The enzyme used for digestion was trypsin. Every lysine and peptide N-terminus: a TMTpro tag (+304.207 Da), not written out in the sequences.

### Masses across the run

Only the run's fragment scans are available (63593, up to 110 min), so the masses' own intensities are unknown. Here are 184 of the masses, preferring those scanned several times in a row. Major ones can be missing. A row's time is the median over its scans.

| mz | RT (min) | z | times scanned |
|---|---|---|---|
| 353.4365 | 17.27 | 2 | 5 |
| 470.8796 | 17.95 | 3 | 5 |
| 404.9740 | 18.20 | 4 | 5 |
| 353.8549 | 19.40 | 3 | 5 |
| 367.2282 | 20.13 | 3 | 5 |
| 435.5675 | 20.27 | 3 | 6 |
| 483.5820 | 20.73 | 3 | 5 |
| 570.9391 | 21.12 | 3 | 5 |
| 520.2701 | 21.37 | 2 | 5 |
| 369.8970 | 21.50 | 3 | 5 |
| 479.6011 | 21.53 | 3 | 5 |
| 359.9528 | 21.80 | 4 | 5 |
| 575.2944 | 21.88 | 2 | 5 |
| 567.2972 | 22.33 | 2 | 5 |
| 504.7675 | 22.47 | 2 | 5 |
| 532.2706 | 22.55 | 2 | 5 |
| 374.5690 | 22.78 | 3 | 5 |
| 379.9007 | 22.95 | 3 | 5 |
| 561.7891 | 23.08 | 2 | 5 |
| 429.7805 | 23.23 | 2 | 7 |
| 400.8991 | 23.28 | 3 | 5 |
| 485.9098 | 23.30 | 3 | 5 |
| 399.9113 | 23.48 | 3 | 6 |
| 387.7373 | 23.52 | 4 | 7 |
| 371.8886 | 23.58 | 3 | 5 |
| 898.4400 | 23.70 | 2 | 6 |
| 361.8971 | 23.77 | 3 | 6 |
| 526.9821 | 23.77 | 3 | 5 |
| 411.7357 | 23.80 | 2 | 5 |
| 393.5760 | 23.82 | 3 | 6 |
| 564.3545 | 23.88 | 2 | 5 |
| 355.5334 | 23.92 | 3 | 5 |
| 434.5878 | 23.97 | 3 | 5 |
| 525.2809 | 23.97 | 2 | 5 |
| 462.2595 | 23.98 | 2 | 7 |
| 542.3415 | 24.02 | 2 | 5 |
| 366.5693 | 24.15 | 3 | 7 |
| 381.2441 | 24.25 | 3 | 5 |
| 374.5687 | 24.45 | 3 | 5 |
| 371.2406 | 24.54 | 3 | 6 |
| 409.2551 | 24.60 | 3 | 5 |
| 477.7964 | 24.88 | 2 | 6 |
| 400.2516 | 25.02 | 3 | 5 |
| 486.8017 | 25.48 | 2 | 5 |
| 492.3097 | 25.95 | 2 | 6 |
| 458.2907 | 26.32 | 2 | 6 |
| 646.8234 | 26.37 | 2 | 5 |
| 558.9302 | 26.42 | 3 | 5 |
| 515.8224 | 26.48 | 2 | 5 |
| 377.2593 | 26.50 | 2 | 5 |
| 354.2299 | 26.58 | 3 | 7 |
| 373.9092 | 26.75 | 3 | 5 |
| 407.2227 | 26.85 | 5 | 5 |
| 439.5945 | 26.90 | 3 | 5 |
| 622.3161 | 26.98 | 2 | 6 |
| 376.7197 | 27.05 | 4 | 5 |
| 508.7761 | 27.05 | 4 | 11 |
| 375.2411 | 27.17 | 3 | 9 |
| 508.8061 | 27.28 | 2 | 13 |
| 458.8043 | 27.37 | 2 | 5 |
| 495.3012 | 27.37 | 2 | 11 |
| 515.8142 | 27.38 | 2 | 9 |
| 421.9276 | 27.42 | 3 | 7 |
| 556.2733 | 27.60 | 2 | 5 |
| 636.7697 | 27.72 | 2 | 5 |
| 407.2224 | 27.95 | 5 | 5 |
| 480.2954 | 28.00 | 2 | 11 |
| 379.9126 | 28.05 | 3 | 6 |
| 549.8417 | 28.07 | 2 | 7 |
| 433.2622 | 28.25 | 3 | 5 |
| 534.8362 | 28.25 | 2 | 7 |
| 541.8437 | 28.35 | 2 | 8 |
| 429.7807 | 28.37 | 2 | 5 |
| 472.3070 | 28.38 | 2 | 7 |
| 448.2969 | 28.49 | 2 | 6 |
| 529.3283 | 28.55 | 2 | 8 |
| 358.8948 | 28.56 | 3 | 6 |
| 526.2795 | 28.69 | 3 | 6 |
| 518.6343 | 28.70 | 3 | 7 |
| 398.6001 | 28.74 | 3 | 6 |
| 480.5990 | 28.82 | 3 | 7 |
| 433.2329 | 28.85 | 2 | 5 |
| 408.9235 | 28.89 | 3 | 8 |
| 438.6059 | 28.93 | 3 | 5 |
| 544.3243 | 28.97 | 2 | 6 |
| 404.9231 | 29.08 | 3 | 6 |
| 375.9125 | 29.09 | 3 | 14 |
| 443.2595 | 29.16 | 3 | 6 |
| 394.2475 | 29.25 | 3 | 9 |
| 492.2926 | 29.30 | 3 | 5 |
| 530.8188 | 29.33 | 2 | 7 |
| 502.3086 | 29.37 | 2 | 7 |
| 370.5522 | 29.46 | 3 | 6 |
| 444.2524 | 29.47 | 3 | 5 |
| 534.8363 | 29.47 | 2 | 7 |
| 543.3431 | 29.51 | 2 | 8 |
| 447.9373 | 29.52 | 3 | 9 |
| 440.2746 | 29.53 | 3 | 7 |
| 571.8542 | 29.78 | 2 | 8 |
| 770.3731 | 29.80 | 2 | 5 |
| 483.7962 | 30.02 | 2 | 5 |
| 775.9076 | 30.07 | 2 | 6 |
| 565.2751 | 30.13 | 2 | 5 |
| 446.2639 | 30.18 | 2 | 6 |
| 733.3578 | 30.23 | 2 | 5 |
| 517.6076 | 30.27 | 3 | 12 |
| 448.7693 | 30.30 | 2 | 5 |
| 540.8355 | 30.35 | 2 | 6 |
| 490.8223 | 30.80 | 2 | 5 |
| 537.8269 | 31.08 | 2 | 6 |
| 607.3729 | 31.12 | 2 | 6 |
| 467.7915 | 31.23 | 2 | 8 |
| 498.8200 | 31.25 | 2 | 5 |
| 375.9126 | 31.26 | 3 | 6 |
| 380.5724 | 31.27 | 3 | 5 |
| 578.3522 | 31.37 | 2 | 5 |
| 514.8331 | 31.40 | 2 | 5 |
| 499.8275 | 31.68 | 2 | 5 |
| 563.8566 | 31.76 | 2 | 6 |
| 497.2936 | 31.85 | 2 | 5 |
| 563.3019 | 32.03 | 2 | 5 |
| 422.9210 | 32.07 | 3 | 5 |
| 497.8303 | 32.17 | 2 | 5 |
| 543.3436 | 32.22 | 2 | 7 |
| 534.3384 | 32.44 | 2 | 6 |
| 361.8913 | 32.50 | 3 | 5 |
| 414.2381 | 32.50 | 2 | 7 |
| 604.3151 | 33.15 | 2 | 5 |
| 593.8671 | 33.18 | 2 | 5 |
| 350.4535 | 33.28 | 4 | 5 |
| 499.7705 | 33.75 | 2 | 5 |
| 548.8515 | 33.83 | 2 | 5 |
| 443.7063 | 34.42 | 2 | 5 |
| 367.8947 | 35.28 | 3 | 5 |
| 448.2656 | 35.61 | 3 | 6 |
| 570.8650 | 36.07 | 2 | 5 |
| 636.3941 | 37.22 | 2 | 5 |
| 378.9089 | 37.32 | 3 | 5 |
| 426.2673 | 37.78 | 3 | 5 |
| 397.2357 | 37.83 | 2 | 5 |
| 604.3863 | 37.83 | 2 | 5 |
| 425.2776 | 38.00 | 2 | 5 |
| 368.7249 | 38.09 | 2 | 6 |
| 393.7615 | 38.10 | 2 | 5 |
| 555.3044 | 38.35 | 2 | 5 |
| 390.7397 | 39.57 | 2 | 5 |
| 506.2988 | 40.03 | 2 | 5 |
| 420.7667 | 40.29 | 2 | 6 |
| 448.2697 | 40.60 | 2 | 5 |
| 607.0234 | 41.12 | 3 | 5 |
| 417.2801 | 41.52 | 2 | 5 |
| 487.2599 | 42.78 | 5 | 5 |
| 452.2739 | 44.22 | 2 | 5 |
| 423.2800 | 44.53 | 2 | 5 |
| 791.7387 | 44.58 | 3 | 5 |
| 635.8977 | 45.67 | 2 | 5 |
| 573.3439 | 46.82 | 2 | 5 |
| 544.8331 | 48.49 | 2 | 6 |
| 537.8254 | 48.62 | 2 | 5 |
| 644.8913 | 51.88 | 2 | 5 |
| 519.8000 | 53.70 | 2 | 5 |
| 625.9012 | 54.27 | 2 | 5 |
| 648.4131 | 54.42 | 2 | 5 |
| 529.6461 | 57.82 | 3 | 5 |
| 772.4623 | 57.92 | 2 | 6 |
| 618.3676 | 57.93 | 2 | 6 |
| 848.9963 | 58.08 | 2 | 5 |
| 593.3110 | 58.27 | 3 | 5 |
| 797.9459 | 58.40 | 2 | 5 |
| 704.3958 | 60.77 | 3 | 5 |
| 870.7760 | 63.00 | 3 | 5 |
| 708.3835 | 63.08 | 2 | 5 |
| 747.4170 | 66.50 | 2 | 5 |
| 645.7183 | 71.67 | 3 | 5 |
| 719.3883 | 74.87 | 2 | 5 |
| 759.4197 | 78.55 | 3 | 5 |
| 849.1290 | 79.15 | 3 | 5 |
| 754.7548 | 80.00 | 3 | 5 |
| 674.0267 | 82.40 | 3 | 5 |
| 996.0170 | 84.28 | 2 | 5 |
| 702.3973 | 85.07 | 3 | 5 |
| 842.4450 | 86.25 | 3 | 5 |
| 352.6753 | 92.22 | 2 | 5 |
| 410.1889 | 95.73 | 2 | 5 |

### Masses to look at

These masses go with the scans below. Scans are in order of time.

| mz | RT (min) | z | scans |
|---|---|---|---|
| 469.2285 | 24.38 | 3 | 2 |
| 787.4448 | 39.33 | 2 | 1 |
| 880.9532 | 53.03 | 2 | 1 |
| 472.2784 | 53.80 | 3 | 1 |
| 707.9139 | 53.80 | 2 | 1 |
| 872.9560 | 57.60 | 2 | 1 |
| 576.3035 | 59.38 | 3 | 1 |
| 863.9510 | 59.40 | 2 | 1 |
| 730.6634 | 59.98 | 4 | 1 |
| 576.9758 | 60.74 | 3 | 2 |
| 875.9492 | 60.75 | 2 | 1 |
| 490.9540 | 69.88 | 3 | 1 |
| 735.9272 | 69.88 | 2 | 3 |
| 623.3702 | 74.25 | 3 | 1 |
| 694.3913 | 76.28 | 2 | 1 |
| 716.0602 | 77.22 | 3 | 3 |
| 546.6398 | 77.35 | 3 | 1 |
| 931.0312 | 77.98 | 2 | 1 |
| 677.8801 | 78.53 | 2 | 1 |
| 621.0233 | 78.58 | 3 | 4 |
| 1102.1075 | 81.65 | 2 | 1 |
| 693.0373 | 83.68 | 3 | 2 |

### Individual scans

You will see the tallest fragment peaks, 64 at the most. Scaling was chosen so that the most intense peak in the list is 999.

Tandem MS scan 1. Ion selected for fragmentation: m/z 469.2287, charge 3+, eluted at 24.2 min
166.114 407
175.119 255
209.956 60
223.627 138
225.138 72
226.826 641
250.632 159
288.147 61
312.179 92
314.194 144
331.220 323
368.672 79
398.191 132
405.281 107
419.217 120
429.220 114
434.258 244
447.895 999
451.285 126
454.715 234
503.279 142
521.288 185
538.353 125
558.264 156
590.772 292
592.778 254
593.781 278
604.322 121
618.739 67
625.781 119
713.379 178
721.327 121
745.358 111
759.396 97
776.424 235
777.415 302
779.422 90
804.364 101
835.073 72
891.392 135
Fragment matches:
  175.119 y1 +R
  331.220 y2 +R
  166.114 y2(2+)
  223.627 y3(2+) +D
  288.147 y4(2+) +E
  434.258 b1 +E
  521.288 b2 +S
  314.194 y2-NH3
  429.220 y3-NH3
  558.264 y4-NH3
  721.327 y5-NH3
  503.279 b2-H2O
  604.322 b3-CH4SO
  447.895 precursor-CH4SO(3+)
Best candidate: ESM(+15.99)YEDRR, 99%

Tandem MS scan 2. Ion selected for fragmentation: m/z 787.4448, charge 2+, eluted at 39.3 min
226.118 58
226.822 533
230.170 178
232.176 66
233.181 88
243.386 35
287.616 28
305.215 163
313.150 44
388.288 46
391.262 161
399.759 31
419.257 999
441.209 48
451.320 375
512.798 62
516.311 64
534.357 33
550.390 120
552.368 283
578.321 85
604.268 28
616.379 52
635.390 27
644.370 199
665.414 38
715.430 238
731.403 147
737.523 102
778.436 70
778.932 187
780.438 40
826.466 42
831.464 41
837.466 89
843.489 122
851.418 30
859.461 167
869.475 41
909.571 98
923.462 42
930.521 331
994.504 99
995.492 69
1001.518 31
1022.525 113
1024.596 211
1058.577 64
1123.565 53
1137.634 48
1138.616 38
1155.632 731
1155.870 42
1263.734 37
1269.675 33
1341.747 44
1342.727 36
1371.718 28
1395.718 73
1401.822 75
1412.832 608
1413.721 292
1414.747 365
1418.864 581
Fragment matches:
  451.320 y1 +K
  552.368 y2 +T
  715.430 y3 +Y
  843.489 y4 +Q
  930.521 y5 +S
  1058.577 y6 +Q
  1155.632 y7 +P
  578.321 y7(2+)
  419.257 b1 +N
  516.311 b2 +P
  644.370 b3 +Q
  731.403 b4 +S
  859.461 b5 +Q
  1022.525 b6 +Y
  1123.565 b7 +T
  534.357 y2-H2O
  826.466 y4-NH3
  1137.634 y7-H2O
  1138.616 y7-NH3
  391.262 a1
  616.379 a3
  831.464 a5
  778.436 precursor-H2O(2+)
  778.932 precursor-NH3(2+)
  226.118 internal PQ
  313.150 internal PQS
  441.209 internal PQSQ
  305.215 intact tag
Best candidate: NPQSQYTK, 99%

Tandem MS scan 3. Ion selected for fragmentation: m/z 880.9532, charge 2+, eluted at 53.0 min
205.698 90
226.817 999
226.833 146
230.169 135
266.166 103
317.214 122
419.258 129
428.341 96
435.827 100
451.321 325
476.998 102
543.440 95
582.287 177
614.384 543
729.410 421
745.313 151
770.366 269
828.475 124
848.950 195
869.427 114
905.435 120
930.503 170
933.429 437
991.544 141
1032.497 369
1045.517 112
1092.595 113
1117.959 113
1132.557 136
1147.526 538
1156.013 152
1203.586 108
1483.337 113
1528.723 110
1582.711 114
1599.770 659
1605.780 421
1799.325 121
Fragment matches:
  451.321 y1 +K
  614.384 y2 +Y
  729.410 y3 +D
  828.475 y4 +V
  991.544 y5 +Y
  1092.595 y6 +T
  419.258 b1 +N
  582.287 b2 +M(+31.99)
  770.366 b4 +ST
  933.429 b5 +Y
  1032.497 b6 +V
  1147.526 b7 +D
  905.435 a5
Best candidate: NM(+31.99)STYVDYK, 90%

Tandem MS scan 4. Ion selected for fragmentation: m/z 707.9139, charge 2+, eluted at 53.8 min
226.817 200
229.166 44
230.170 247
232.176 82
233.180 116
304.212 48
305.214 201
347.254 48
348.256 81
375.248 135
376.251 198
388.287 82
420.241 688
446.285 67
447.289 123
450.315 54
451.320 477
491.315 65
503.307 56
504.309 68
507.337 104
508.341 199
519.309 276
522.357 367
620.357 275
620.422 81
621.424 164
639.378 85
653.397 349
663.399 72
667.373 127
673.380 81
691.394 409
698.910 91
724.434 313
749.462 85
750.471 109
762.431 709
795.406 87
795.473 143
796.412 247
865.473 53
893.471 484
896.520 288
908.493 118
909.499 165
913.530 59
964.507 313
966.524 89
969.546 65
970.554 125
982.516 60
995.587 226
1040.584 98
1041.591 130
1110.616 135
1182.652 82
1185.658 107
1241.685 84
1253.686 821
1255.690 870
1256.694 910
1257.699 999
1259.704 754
Fragment matches:
  451.320 y1 +K
  522.357 y2 +A
  653.397 y3 +M
  724.434 y4 +A
  795.473 y5 +A
  896.520 y6 +T
  995.587 y7 +V
  420.241 b1 +D
  519.309 b2 +V
  620.357 b3 +T
  691.394 b4 +A
  762.431 b5 +A
  893.471 b6 +M
  964.507 b7 +A
  673.380 b4-H2O
  491.315 a2
  663.399 a4
  865.473 a6
  698.910 precursor-H2O(2+)
  305.214 intact tag
Best candidate: DVTAAMAK, 99%

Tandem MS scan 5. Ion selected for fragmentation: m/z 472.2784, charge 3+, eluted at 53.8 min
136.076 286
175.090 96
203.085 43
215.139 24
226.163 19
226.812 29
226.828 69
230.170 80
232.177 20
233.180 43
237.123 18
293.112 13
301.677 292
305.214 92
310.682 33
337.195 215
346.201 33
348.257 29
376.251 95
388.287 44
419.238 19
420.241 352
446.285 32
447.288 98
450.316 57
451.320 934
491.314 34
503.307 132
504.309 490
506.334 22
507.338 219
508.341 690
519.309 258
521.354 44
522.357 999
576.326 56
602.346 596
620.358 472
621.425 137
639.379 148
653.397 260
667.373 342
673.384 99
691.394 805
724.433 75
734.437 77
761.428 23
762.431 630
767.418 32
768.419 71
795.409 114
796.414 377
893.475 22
Same neutral mass as scan 4, at another charge and at about the same time. The peaks in common include scan 4's b3, b4, b5, b6, y1, y2, y3 and y4.
Fragment matches:
  451.320 y1 +K
  226.163 y1(2+)
  522.357 y2 +A
  653.397 y3 +M
  724.433 y4 +A
  420.241 b1 +D
  519.309 b2 +V
  620.358 b3 +T
  691.394 b4 +A
  762.431 b5 +A
  893.475 b6 +M
  602.346 b3-H2O
  673.384 b4-H2O
  491.314 a2
  734.437 a5
  175.090 internal AM-CO
  203.085 internal AM
  305.214 intact tag
Best candidate: DVTAAMAK, 99%
Looks chimeric with: AAGYELGK (3+), giving b2 447.288, b3 504.309, y2 508.341, y3 621.425, b4 667.373, b5 796.414

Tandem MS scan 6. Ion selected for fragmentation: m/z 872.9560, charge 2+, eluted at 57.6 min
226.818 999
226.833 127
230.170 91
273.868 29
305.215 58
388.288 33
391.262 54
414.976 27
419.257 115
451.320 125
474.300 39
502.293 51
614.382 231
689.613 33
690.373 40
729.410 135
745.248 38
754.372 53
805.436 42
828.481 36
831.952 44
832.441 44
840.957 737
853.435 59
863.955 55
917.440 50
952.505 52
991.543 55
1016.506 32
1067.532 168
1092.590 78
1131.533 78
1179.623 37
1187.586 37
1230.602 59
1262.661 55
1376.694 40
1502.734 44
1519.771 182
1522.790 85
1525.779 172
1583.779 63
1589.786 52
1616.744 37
Relative to scan 3, this peptide measures about 15.99 Da lighter. The peaks in common include that scan's b1, y1, y2, y3, y4, y5 and y6. Moved by the same mass: scan 3's b4 to 754.372, b5 to 917.440, b6 to 1016.506, b7 to 1131.533.
Fragment matches:
  451.320 y1 +K
  614.382 y2 +Y
  729.410 y3 +D
  828.481 y4 +V
  991.543 y5 +Y
  1092.590 y6 +T
  1179.623 y7 +S
  419.257 b1 +N
  754.372 b4 +M(+15.99)ST
  917.440 b5 +Y
  1016.506 b6 +V
  1131.533 b7 +D
  1262.661 y8-CH4SO
  502.293 b2-CH4SO
  690.373 b4-CH4SO
  853.435 b5-CH4SO
  952.505 b6-CH4SO
  1067.532 b7-CH4SO
  1230.602 b8-CH4SO
  391.262 a1
  840.957 precursor-CH4SO(2+)
  863.955 precursor-H2O(2+)
  305.215 intact tag
Best candidate: NM(+15.99)STYVDYK, 99%

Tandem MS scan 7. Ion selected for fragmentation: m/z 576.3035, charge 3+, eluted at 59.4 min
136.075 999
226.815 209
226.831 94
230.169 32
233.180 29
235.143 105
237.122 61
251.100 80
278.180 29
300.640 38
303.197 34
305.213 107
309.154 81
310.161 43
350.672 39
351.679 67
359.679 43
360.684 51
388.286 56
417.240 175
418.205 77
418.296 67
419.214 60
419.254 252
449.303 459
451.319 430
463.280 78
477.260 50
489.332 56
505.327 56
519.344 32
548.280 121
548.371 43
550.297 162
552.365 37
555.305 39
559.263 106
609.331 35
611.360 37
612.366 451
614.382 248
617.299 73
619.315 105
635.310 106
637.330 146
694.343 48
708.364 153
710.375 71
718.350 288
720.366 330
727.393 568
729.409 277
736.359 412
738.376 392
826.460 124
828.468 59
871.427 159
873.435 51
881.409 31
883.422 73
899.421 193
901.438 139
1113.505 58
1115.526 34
Against scan 6, the neutral mass is about 18.01 Da lighter. The peaks in common include scan 6's b1, y1, y2, y3 and y4. Shifted by that mass: that scan's b4 to 736.359, b5 to 899.421, b7 to 1113.505.
Fragment matches:
  451.319 y1 +K
  614.382 y2 +Y
  729.409 y3 +D
  828.468 y4 +V
  419.254 b1 +N
  635.310 b3 +M(+15.99)S(-18.01)
  736.359 b4 +T
  899.421 b5 +Y
  1113.505 b7 +VD
  548.280 b2-H2O
  617.299 b3-H2O
  718.350 b4-H2O
  881.409 b5-H2O
  708.364 a4
  871.427 a5
  136.075 imm(Y)
  305.213 intact tag
Best candidate: NM(+15.99)S(-18.01)TYVDYK, 80% or NM(+15.99)ST(-18.01)YVDYK, 5%
The fragments leave the site open.

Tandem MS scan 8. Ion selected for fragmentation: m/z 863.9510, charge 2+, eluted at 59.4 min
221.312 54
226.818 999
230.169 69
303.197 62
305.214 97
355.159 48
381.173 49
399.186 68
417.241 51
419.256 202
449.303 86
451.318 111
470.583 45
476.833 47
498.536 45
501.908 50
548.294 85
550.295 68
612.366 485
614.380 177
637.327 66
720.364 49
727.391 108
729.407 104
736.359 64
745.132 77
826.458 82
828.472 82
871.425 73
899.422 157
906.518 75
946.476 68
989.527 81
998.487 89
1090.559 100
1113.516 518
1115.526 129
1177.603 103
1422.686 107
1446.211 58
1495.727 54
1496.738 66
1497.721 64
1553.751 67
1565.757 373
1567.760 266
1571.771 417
Against scan 6, this peptide measures about 18.01 Da lighter. The peaks in common include that scan's b1, y1, y2, y3 and y4. Shifted by that mass: scan 6's b4 to 736.359, b5 to 899.422, b6 to 998.487, b7 to 1113.516.
Fragment matches:
  451.318 y1 +K
  614.380 y2 +Y
  729.407 y3 +D
  828.472 y4 +V
  419.256 b1 +N
  736.359 b4 +M(+15.99)ST(-18.01)
  899.422 b5 +Y
  998.487 b6 +V
  1113.516 b7 +D
  871.425 a5
  305.214 intact tag
Best candidate: NM(+15.99)ST(-18.01)YVDYK, 50% or NM(+15.99)S(-18.01)TYVDYK, 35%
The fragments leave the site open.

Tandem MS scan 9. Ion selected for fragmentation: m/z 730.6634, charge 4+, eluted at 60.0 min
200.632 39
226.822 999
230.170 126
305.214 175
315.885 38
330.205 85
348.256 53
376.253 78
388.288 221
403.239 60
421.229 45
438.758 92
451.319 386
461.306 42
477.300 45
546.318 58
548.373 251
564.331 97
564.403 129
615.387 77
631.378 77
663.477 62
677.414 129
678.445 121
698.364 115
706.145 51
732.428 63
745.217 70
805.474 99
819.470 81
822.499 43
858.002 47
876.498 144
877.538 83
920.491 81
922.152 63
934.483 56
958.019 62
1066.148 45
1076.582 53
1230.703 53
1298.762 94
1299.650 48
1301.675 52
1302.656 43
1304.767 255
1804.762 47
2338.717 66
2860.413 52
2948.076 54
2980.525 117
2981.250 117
Fragment matches:
  451.319 y1 +K
  564.403 y2 +L
  678.445 y3 +N
  877.538 y5 +AQ
  858.002 y9(2+)
  477.300 b2 +TA
  564.331 b3 +S
  677.414 b4 +L
  805.474 b5 +Q
  876.498 b6 +A
  1076.582 b8 +EA
  819.470 b10(2+) +EK
  958.019 b12(2+) +NY
  546.318 b3-H2O
  305.214 intact tag
Best candidate: TASLQAEAEKNYQAQNLK, 99%

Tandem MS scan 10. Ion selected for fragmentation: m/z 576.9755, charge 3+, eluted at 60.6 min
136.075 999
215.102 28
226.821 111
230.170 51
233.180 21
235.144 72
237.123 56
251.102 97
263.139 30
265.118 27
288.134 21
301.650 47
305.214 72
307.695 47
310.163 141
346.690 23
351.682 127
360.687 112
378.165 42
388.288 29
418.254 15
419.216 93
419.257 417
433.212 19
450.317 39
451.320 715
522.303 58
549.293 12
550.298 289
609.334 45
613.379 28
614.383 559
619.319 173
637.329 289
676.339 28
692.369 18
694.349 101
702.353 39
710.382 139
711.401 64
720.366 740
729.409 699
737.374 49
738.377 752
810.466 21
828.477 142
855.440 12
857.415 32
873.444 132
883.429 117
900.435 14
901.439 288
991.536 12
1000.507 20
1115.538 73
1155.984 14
Relative to scan 6, the neutral mass is about 15.99 Da lighter. The peaks in common include scan 6's b1, y1, y2, y3, y4 and y5. Shifted by that mass: scan 6's b4 to 738.377, b5 to 901.439, b6 to 1000.507, b7 to 1115.538.
Fragment matches:
  451.320 y1 +K
  614.383 y2 +Y
  307.695 y2(2+)
  729.409 y3 +D
  828.477 y4 +V
  991.536 y5 +Y
  419.257 b1 +N
  550.298 b2 +M
  637.329 b3 +S
  738.377 b4 +T
  901.439 b5 +Y
  1000.507 b6 +V
  1115.538 b7 +D
  711.401 y3-H2O
  810.466 y4-H2O
  619.319 b3-H2O
  720.366 b4-H2O
  883.429 b5-H2O
  522.303 a2
  609.334 a3
  710.382 a4
  873.444 a5
  215.102 internal VD
  235.144 internal YV-CO
  237.123 internal TY-CO
  263.139 internal YV
  265.118 internal TY
  378.165 internal YVD
  136.075 imm(Y)
  305.214 intact tag
Best candidate: NMSTYVDYK, 99%

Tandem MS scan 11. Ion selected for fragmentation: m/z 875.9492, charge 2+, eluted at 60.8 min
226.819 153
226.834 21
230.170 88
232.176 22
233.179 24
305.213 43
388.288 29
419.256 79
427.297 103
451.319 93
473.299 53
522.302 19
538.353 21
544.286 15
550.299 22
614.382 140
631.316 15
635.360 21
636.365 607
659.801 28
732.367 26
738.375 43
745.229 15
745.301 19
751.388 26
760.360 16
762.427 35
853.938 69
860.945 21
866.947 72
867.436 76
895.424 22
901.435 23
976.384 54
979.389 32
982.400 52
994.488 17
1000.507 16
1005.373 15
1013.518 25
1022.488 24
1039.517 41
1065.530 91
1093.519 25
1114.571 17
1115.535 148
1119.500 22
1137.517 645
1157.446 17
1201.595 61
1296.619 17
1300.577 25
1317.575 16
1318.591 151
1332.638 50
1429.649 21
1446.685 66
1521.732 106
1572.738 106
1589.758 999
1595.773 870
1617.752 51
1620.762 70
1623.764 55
Compared with scan 10, the neutral mass is about 21.98 Da heavier. Shared peaks include scan 10's b1, b2, b4, b5, b6, y1 and y2. Shifted by that mass: that scan's b7 to 1137.517, y3 to 751.388, y5 to 1013.518.
Fragment matches:
  451.319 y1 +K
  614.382 y2 +Y
  751.388 y3 +D(+21.98)
  1013.518 y5 +YV
  1114.571 y6 +T
  1201.595 y7 +S
  1332.638 y8 +M
  419.256 b1 +N
  550.299 b2 +M
  738.375 b4 +ST
  901.435 b5 +Y
  1000.507 b6 +V
  1137.517 b7 +D(+21.98)
  1300.577 b8 +Y
  1119.500 b7-H2O
  522.302 a2
  866.947 precursor-H2O(2+)
  867.436 precursor-NH3(2+)
  305.213 intact tag
Best candidate: NMSTYVDYK with a sodium ion in place of a proton (+21.982 Da); the site is not settled, 90%

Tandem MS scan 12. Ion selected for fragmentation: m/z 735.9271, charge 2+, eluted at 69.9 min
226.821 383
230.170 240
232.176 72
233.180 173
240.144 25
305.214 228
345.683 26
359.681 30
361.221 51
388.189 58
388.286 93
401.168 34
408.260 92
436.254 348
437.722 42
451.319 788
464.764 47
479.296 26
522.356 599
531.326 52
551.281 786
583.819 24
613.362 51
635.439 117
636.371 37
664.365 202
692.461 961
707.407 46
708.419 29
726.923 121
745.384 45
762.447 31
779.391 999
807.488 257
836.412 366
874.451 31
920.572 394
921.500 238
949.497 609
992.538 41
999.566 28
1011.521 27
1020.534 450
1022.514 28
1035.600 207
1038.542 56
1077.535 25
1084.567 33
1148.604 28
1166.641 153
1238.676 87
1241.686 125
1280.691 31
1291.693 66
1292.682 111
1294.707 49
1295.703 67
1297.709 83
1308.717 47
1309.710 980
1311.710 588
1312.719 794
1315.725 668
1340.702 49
Fragment matches:
  451.319 y1 +K
  522.356 y2 +A
  635.439 y3 +L
  692.461 y4 +G
  807.488 y5 +D
  920.572 y6 +L
  1035.600 y7 +D
  436.254 b1 +M
  551.281 b2 +D
  664.365 b3 +L
  779.391 b4 +D
  836.412 b5 +G
  949.497 b6 +L
  1020.534 b7 +A
  408.260 a1
  636.371 a3
  921.500 a6
  992.538 a7
  726.923 precursor-H2O(2+)
  401.168 internal DLDG
  305.214 intact tag
Best candidate: MDLDGLAK, 99%

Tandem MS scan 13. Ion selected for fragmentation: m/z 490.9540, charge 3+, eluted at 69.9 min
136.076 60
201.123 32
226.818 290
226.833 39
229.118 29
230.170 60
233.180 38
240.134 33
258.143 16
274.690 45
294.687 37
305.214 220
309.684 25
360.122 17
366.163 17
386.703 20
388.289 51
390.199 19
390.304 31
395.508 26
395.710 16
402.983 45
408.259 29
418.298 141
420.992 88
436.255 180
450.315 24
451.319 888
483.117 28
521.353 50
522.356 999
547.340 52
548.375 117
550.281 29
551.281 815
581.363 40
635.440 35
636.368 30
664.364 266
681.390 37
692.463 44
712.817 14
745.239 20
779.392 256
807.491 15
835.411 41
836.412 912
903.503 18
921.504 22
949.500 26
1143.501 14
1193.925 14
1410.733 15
The same neutral mass as scan 12, in a different charge state and at about the same time. Recurring here: that scan's b4, b5, b6, y1, y2, y3, y4 and y5.
Fragment matches:
  451.319 y1 +K
  522.356 y2 +A
  635.440 y3 +L
  692.463 y4 +G
  807.491 y5 +D
  436.255 b1 +M
  551.281 b2 +D
  664.364 b3 +L
  779.392 b4 +D
  836.412 b5 +G
  949.500 b6 +L
  408.259 a1
  636.368 a3
  921.504 a6
  201.123 internal DL-CO
  229.118 internal DL
  305.214 intact tag
Best candidate: MDLDGLAK, 99%

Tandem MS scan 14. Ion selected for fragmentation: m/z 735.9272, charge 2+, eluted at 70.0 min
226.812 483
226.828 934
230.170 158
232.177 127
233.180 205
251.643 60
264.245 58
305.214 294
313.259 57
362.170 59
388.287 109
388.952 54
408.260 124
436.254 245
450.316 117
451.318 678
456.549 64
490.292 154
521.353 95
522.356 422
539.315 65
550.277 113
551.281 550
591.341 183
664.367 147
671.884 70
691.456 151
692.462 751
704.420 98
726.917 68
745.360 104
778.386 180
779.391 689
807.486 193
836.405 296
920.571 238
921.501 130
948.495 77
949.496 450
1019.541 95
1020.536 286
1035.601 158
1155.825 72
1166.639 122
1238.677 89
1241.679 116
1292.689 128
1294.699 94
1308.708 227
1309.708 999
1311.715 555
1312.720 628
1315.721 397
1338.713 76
The same precursor as scan 12 and at about the same time. Recurring here: that scan's b6, b7, y1, y2, y4, y5, y6 and y7.
Fragment matches:
  451.318 y1 +K
  522.356 y2 +A
  692.462 y4 +GL
  807.486 y5 +D
  920.571 y6 +L
  1035.601 y7 +D
  436.254 b1 +M
  551.281 b2 +D
  664.367 b3 +L
  779.391 b4 +D
  836.405 b5 +G
  949.496 b6 +L
  1020.536 b7 +A
  408.260 a1
  921.501 a6
  726.917 precursor-H2O(2+)
  305.214 intact tag
Best candidate: MDLDGLAK, 99%

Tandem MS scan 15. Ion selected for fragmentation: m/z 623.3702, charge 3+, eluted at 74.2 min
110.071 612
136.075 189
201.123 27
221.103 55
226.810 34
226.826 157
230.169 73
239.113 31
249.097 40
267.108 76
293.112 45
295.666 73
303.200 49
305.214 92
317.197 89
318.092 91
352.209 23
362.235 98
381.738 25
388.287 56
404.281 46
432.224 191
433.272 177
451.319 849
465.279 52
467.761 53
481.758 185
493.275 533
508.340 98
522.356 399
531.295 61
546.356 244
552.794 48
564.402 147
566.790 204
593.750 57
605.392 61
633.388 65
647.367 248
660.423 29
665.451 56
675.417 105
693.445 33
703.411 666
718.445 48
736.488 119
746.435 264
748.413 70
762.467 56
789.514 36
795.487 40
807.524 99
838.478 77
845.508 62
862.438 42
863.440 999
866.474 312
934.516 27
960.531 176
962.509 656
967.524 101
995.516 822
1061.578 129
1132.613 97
Fragment matches:
  451.319 y1 +K
  522.356 y2 +A
  736.488 y4 +LT
  807.524 y5 +A
  433.272 b1 +Q
  546.356 b2 +I
  633.388 b3 +S
  748.413 b4 +D
  863.440 b5 +D
  962.509 b6 +V
  1061.578 b7 +V
  1132.613 b8 +A
  303.200 y3-H2O(2+)
  789.514 y5-H2O
  605.392 a3
  934.516 a6
  318.092 internal SDD
  305.214 intact tag
Best candidate: QISDDVVALTAK, 99%

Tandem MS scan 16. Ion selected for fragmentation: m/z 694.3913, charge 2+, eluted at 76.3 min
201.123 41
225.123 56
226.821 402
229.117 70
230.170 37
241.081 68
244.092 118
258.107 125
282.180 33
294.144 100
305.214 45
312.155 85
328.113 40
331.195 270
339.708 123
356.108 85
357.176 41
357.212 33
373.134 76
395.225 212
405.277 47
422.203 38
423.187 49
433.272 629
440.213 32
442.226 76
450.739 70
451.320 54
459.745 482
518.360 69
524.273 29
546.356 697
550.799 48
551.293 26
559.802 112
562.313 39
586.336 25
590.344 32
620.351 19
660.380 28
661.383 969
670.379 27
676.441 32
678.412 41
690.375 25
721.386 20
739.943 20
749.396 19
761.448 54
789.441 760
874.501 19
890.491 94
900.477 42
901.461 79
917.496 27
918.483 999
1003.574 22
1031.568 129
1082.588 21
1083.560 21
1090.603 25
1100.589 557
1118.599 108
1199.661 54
Fragment matches: -
Best candidate: unassigned

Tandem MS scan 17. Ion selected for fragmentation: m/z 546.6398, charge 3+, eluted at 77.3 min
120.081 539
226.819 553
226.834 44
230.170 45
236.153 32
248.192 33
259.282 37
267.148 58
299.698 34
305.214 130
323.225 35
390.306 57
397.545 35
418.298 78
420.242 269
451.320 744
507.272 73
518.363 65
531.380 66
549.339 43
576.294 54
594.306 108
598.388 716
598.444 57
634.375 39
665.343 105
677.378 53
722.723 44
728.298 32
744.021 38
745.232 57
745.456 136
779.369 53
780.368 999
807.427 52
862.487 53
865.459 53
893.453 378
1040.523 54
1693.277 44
Fragment matches:
  451.320 y1 +K
  598.388 y2 +F
  299.698 y2(2+)
  745.456 y3 +F
  420.242 b1 +N(+0.98)
  507.272 b2 +S
  594.306 b3 +S
  665.343 b4 +A
  780.368 b5 +D
  893.453 b6 +L
  1040.523 b7 +F
  576.294 b3-H2O
  865.459 a6
  120.081 imm(F)
  305.214 intact tag
Best candidate: N(+0.98)SSADLFFK, 99%

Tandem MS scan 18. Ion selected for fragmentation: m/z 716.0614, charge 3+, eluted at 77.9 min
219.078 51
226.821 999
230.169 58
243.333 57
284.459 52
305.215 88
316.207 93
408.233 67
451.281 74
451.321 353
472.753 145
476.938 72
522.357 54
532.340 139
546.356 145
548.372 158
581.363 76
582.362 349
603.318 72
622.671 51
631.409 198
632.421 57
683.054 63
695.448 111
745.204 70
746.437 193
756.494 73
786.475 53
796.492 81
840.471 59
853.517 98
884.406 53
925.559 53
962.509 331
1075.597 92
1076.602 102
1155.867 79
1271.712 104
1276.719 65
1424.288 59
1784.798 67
Fragment matches:
  451.321 y1 +K
  582.362 y2 +M
  695.448 y3 +L
  796.492 y4 +T
  853.517 y5 +G
  532.340 b2 +NL
  631.409 b3 +V
  746.437 b4 +D
  962.509 b6 +SE
  1075.597 b7 +I
  305.215 intact tag
  1076.602 b7 iso1
Best candidate: NLVDSEIM(+15.99)AGTLMK, 99%

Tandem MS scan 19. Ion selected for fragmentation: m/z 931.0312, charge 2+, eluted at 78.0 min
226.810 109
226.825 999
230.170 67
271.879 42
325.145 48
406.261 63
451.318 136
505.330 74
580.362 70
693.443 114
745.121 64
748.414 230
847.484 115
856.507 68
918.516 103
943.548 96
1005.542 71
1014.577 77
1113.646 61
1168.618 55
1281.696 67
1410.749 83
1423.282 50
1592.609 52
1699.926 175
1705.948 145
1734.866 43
Fragment matches:
  451.318 y1 +K
  580.362 y2 +E
  693.443 y3 +L
  856.507 y4 +Y
  943.548 y5 +S
  1014.577 y6 +A
  1113.646 y7 +V
  406.261 b1 +T
  505.330 b2 +V
  748.414 b4 +QD
  847.484 b5 +V
  918.516 b6 +A
  1005.542 b7 +S
  1168.618 b8 +Y
  1281.696 b9 +L
  1410.749 b10 +E
Best candidate: TVQDVASYLEK, 99%

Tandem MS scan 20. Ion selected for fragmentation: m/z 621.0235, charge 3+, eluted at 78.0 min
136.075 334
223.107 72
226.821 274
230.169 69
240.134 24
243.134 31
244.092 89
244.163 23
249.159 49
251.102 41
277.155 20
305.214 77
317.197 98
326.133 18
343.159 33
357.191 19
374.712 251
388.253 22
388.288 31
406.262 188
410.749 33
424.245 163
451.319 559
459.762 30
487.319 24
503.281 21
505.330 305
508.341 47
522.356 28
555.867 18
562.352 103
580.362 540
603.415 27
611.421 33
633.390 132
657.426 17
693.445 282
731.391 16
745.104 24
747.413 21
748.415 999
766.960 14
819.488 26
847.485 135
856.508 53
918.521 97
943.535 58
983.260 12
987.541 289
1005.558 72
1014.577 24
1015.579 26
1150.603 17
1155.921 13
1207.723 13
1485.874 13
Same neutral mass as scan 19, in a different charge state and at about the same time. Recurring here: that scan's b6, b7, y1, y2, y3, y4, y5 and y6.
Fragment matches:
  451.319 y1 +K
  580.362 y2 +E
  693.445 y3 +L
  856.508 y4 +Y
  943.535 y5 +S
  1014.577 y6 +A
  406.262 b1 +T
  505.330 b2 +V
  633.390 b3 +Q
  748.415 b4 +D
  847.485 b5 +V
  918.521 b6 +A
  1005.558 b7 +S
  562.352 y2-H2O
  487.319 b2-H2O
  731.391 b4-NH3
  987.541 b7-H2O
  1150.603 b8-H2O
  819.488 a5
  223.107 internal SY-CO
  243.134 internal LE
  244.092 internal QD
  249.159 internal YL-CO
  251.102 internal SY
  277.155 internal YL
  343.159 internal VQD
  136.075 imm(Y)
  305.214 intact tag
  1015.579 y6 iso1
Best candidate: TVQDVASYLEK, 99%

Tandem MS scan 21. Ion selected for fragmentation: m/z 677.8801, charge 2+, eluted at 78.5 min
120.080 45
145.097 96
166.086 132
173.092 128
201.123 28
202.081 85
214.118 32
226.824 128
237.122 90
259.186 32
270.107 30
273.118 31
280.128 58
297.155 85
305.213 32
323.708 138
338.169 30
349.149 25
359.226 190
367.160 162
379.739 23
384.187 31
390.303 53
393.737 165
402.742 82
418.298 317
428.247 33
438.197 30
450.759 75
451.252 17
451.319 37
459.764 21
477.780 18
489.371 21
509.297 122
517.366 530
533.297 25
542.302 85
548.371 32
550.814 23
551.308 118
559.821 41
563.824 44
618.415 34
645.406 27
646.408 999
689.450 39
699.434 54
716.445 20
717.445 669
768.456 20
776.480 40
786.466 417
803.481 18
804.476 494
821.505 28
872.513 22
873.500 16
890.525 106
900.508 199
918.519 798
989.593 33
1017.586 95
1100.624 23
Fragment matches:
  166.086 y1 +F
  237.122 y2 +A
  338.169 y3 +T
  418.298 b1 +L
  517.366 b2 +V
  646.408 b3 +E
  717.445 b4 +A
  804.476 b5 +S
  918.519 b6 +N
  1017.586 b7 +V
  699.434 b4-H2O
  786.466 b5-H2O
  900.508 b6-H2O
  1100.624 b8-H2O
  390.303 a1
  489.371 a2
  618.415 a3
  689.450 a4
  776.480 a5
  890.525 a6
  989.593 a7
  145.097 internal TA-CO
  173.092 internal TA
  201.123 internal VT
  202.081 internal SN
  214.118 internal NV
  273.118 internal ASN
  120.080 imm(F)
  305.213 intact tag
Best candidate: LVEASNVTAF, 99%

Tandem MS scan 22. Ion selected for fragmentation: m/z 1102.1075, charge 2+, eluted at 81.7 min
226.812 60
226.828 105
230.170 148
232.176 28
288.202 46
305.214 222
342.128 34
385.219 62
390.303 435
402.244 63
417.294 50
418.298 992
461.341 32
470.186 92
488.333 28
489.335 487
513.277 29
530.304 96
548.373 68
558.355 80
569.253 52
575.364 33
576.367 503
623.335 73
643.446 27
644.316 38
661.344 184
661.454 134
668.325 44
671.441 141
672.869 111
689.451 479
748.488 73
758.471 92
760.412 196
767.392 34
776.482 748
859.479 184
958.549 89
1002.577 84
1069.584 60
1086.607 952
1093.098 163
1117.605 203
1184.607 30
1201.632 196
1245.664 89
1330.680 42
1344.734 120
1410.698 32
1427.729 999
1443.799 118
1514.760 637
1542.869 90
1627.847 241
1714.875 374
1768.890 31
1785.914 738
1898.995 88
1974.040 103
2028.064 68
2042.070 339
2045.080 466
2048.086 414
Fragment matches:
  288.202 y2 +LR
  402.244 y3 +N
  530.304 y4 +Q
  661.344 y5 +M
  760.412 y6 +V
  859.479 y7 +V
  958.549 y8 +V
  1086.607 y9 +Q
  1201.632 y10 +D
  1330.680 y11 +E
  1427.729 y12 +P
  1514.760 y13 +S
  1627.847 y14 +L
  1714.875 y15 +S
  1785.914 y16 +A
  418.298 b1 +I
  489.335 b2 +A
  576.367 b3 +S
  689.451 b4 +L
  776.482 b5 +S
  1002.577 b7 +PE
  1117.605 b8 +D
  1245.664 b9 +Q
  1344.734 b10 +V
  1443.799 b11 +V
  1542.869 b12 +V
  385.219 y3-NH3
  513.277 y4-NH3
  644.316 y5-NH3
  1069.584 y9-NH3
  1184.607 y10-NH3
  1410.698 y12-NH3
  1768.890 y16-NH3
  558.355 b3-H2O
  671.441 b4-H2O
  758.471 b5-H2O
  1898.995 b15-NH3
  390.303 a1
  461.341 a2
  548.373 a3
  661.454 a4
  748.488 a5
  1093.098 precursor-H2O(2+)
  342.128 internal PED
  470.186 internal PEDQ
  569.253 internal PEDQV
  668.325 internal PEDQVV
  305.214 intact tag
Best candidate: IASLSPEDQVVVMQNLR, 99%

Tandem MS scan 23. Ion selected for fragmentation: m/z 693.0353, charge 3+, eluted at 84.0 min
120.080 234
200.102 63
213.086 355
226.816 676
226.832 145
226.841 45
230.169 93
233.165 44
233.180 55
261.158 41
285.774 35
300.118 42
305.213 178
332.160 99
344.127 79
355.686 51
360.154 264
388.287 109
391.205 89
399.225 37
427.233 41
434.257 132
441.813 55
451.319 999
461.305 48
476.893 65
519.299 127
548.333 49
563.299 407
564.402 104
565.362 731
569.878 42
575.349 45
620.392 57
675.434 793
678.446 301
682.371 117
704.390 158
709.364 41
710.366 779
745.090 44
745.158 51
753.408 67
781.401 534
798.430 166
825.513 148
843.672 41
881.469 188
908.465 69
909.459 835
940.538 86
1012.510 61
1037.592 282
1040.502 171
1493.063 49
Fragment matches:
  451.319 y1 +K
  565.362 y2 +N
  678.446 y3 +L
  825.513 y4 +F
  940.538 y5 +D
  1037.592 y6 +P
  519.299 y6(2+)
  434.257 b1 +E
  563.299 b2 +E
  710.366 b3 +F
  781.401 b4 +A
  909.459 b5 +Q
  1040.502 b6 +M
  548.333 y2-NH3
  682.371 a3
  753.408 a4
  881.469 a5
  1012.510 a6
  200.102 internal AQ
  213.086 internal PD
  233.165 internal FL-CO
  261.158 internal FL
  344.127 internal MPD
  360.154 internal PDF
  120.080 imm(F)
  305.213 intact tag
Best candidate: EEFAQMPDFLNK, 99%

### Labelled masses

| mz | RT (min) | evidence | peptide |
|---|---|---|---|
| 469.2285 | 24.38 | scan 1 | ESM(+15.99)YEDRR |
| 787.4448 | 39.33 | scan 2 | NPQSQYTK |
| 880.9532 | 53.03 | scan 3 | NM(+31.99)STYVDYK |
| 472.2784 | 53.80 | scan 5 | DVTAAMAK |
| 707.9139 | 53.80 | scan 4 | DVTAAMAK |
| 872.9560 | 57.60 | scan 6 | NM(+15.99)STYVDYK |
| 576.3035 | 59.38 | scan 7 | NM(+15.99)S(-18.01)TYVDYK (site uncertain) |
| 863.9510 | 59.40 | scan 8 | NM(+15.99)ST(-18.01)YVDYK (site uncertain) |
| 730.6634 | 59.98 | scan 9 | TASLQAEAEKNYQAQNLK |
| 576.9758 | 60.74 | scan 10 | NMSTYVDYK |
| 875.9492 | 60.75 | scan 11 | NMSTYVDYK + a sodium ion in place of a proton (+21.982 Da) (site open) |
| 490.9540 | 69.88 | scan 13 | MDLDGLAK |
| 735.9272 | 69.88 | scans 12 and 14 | MDLDGLAK |
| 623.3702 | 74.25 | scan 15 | QISDDVVALTAK |
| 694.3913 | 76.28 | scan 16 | no label |
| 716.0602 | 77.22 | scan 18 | NLVDSEIM(+15.99)AGTLMK |
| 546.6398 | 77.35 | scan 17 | N(+0.98)SSADLFFK |
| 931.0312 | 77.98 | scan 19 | TVQDVASYLEK |
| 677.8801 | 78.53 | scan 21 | LVEASNVTAF |
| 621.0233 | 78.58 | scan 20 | TVQDVASYLEK |
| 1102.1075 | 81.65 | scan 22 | IASLSPEDQVVVMQNLR |
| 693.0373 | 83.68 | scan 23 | EEFAQMPDFLNK |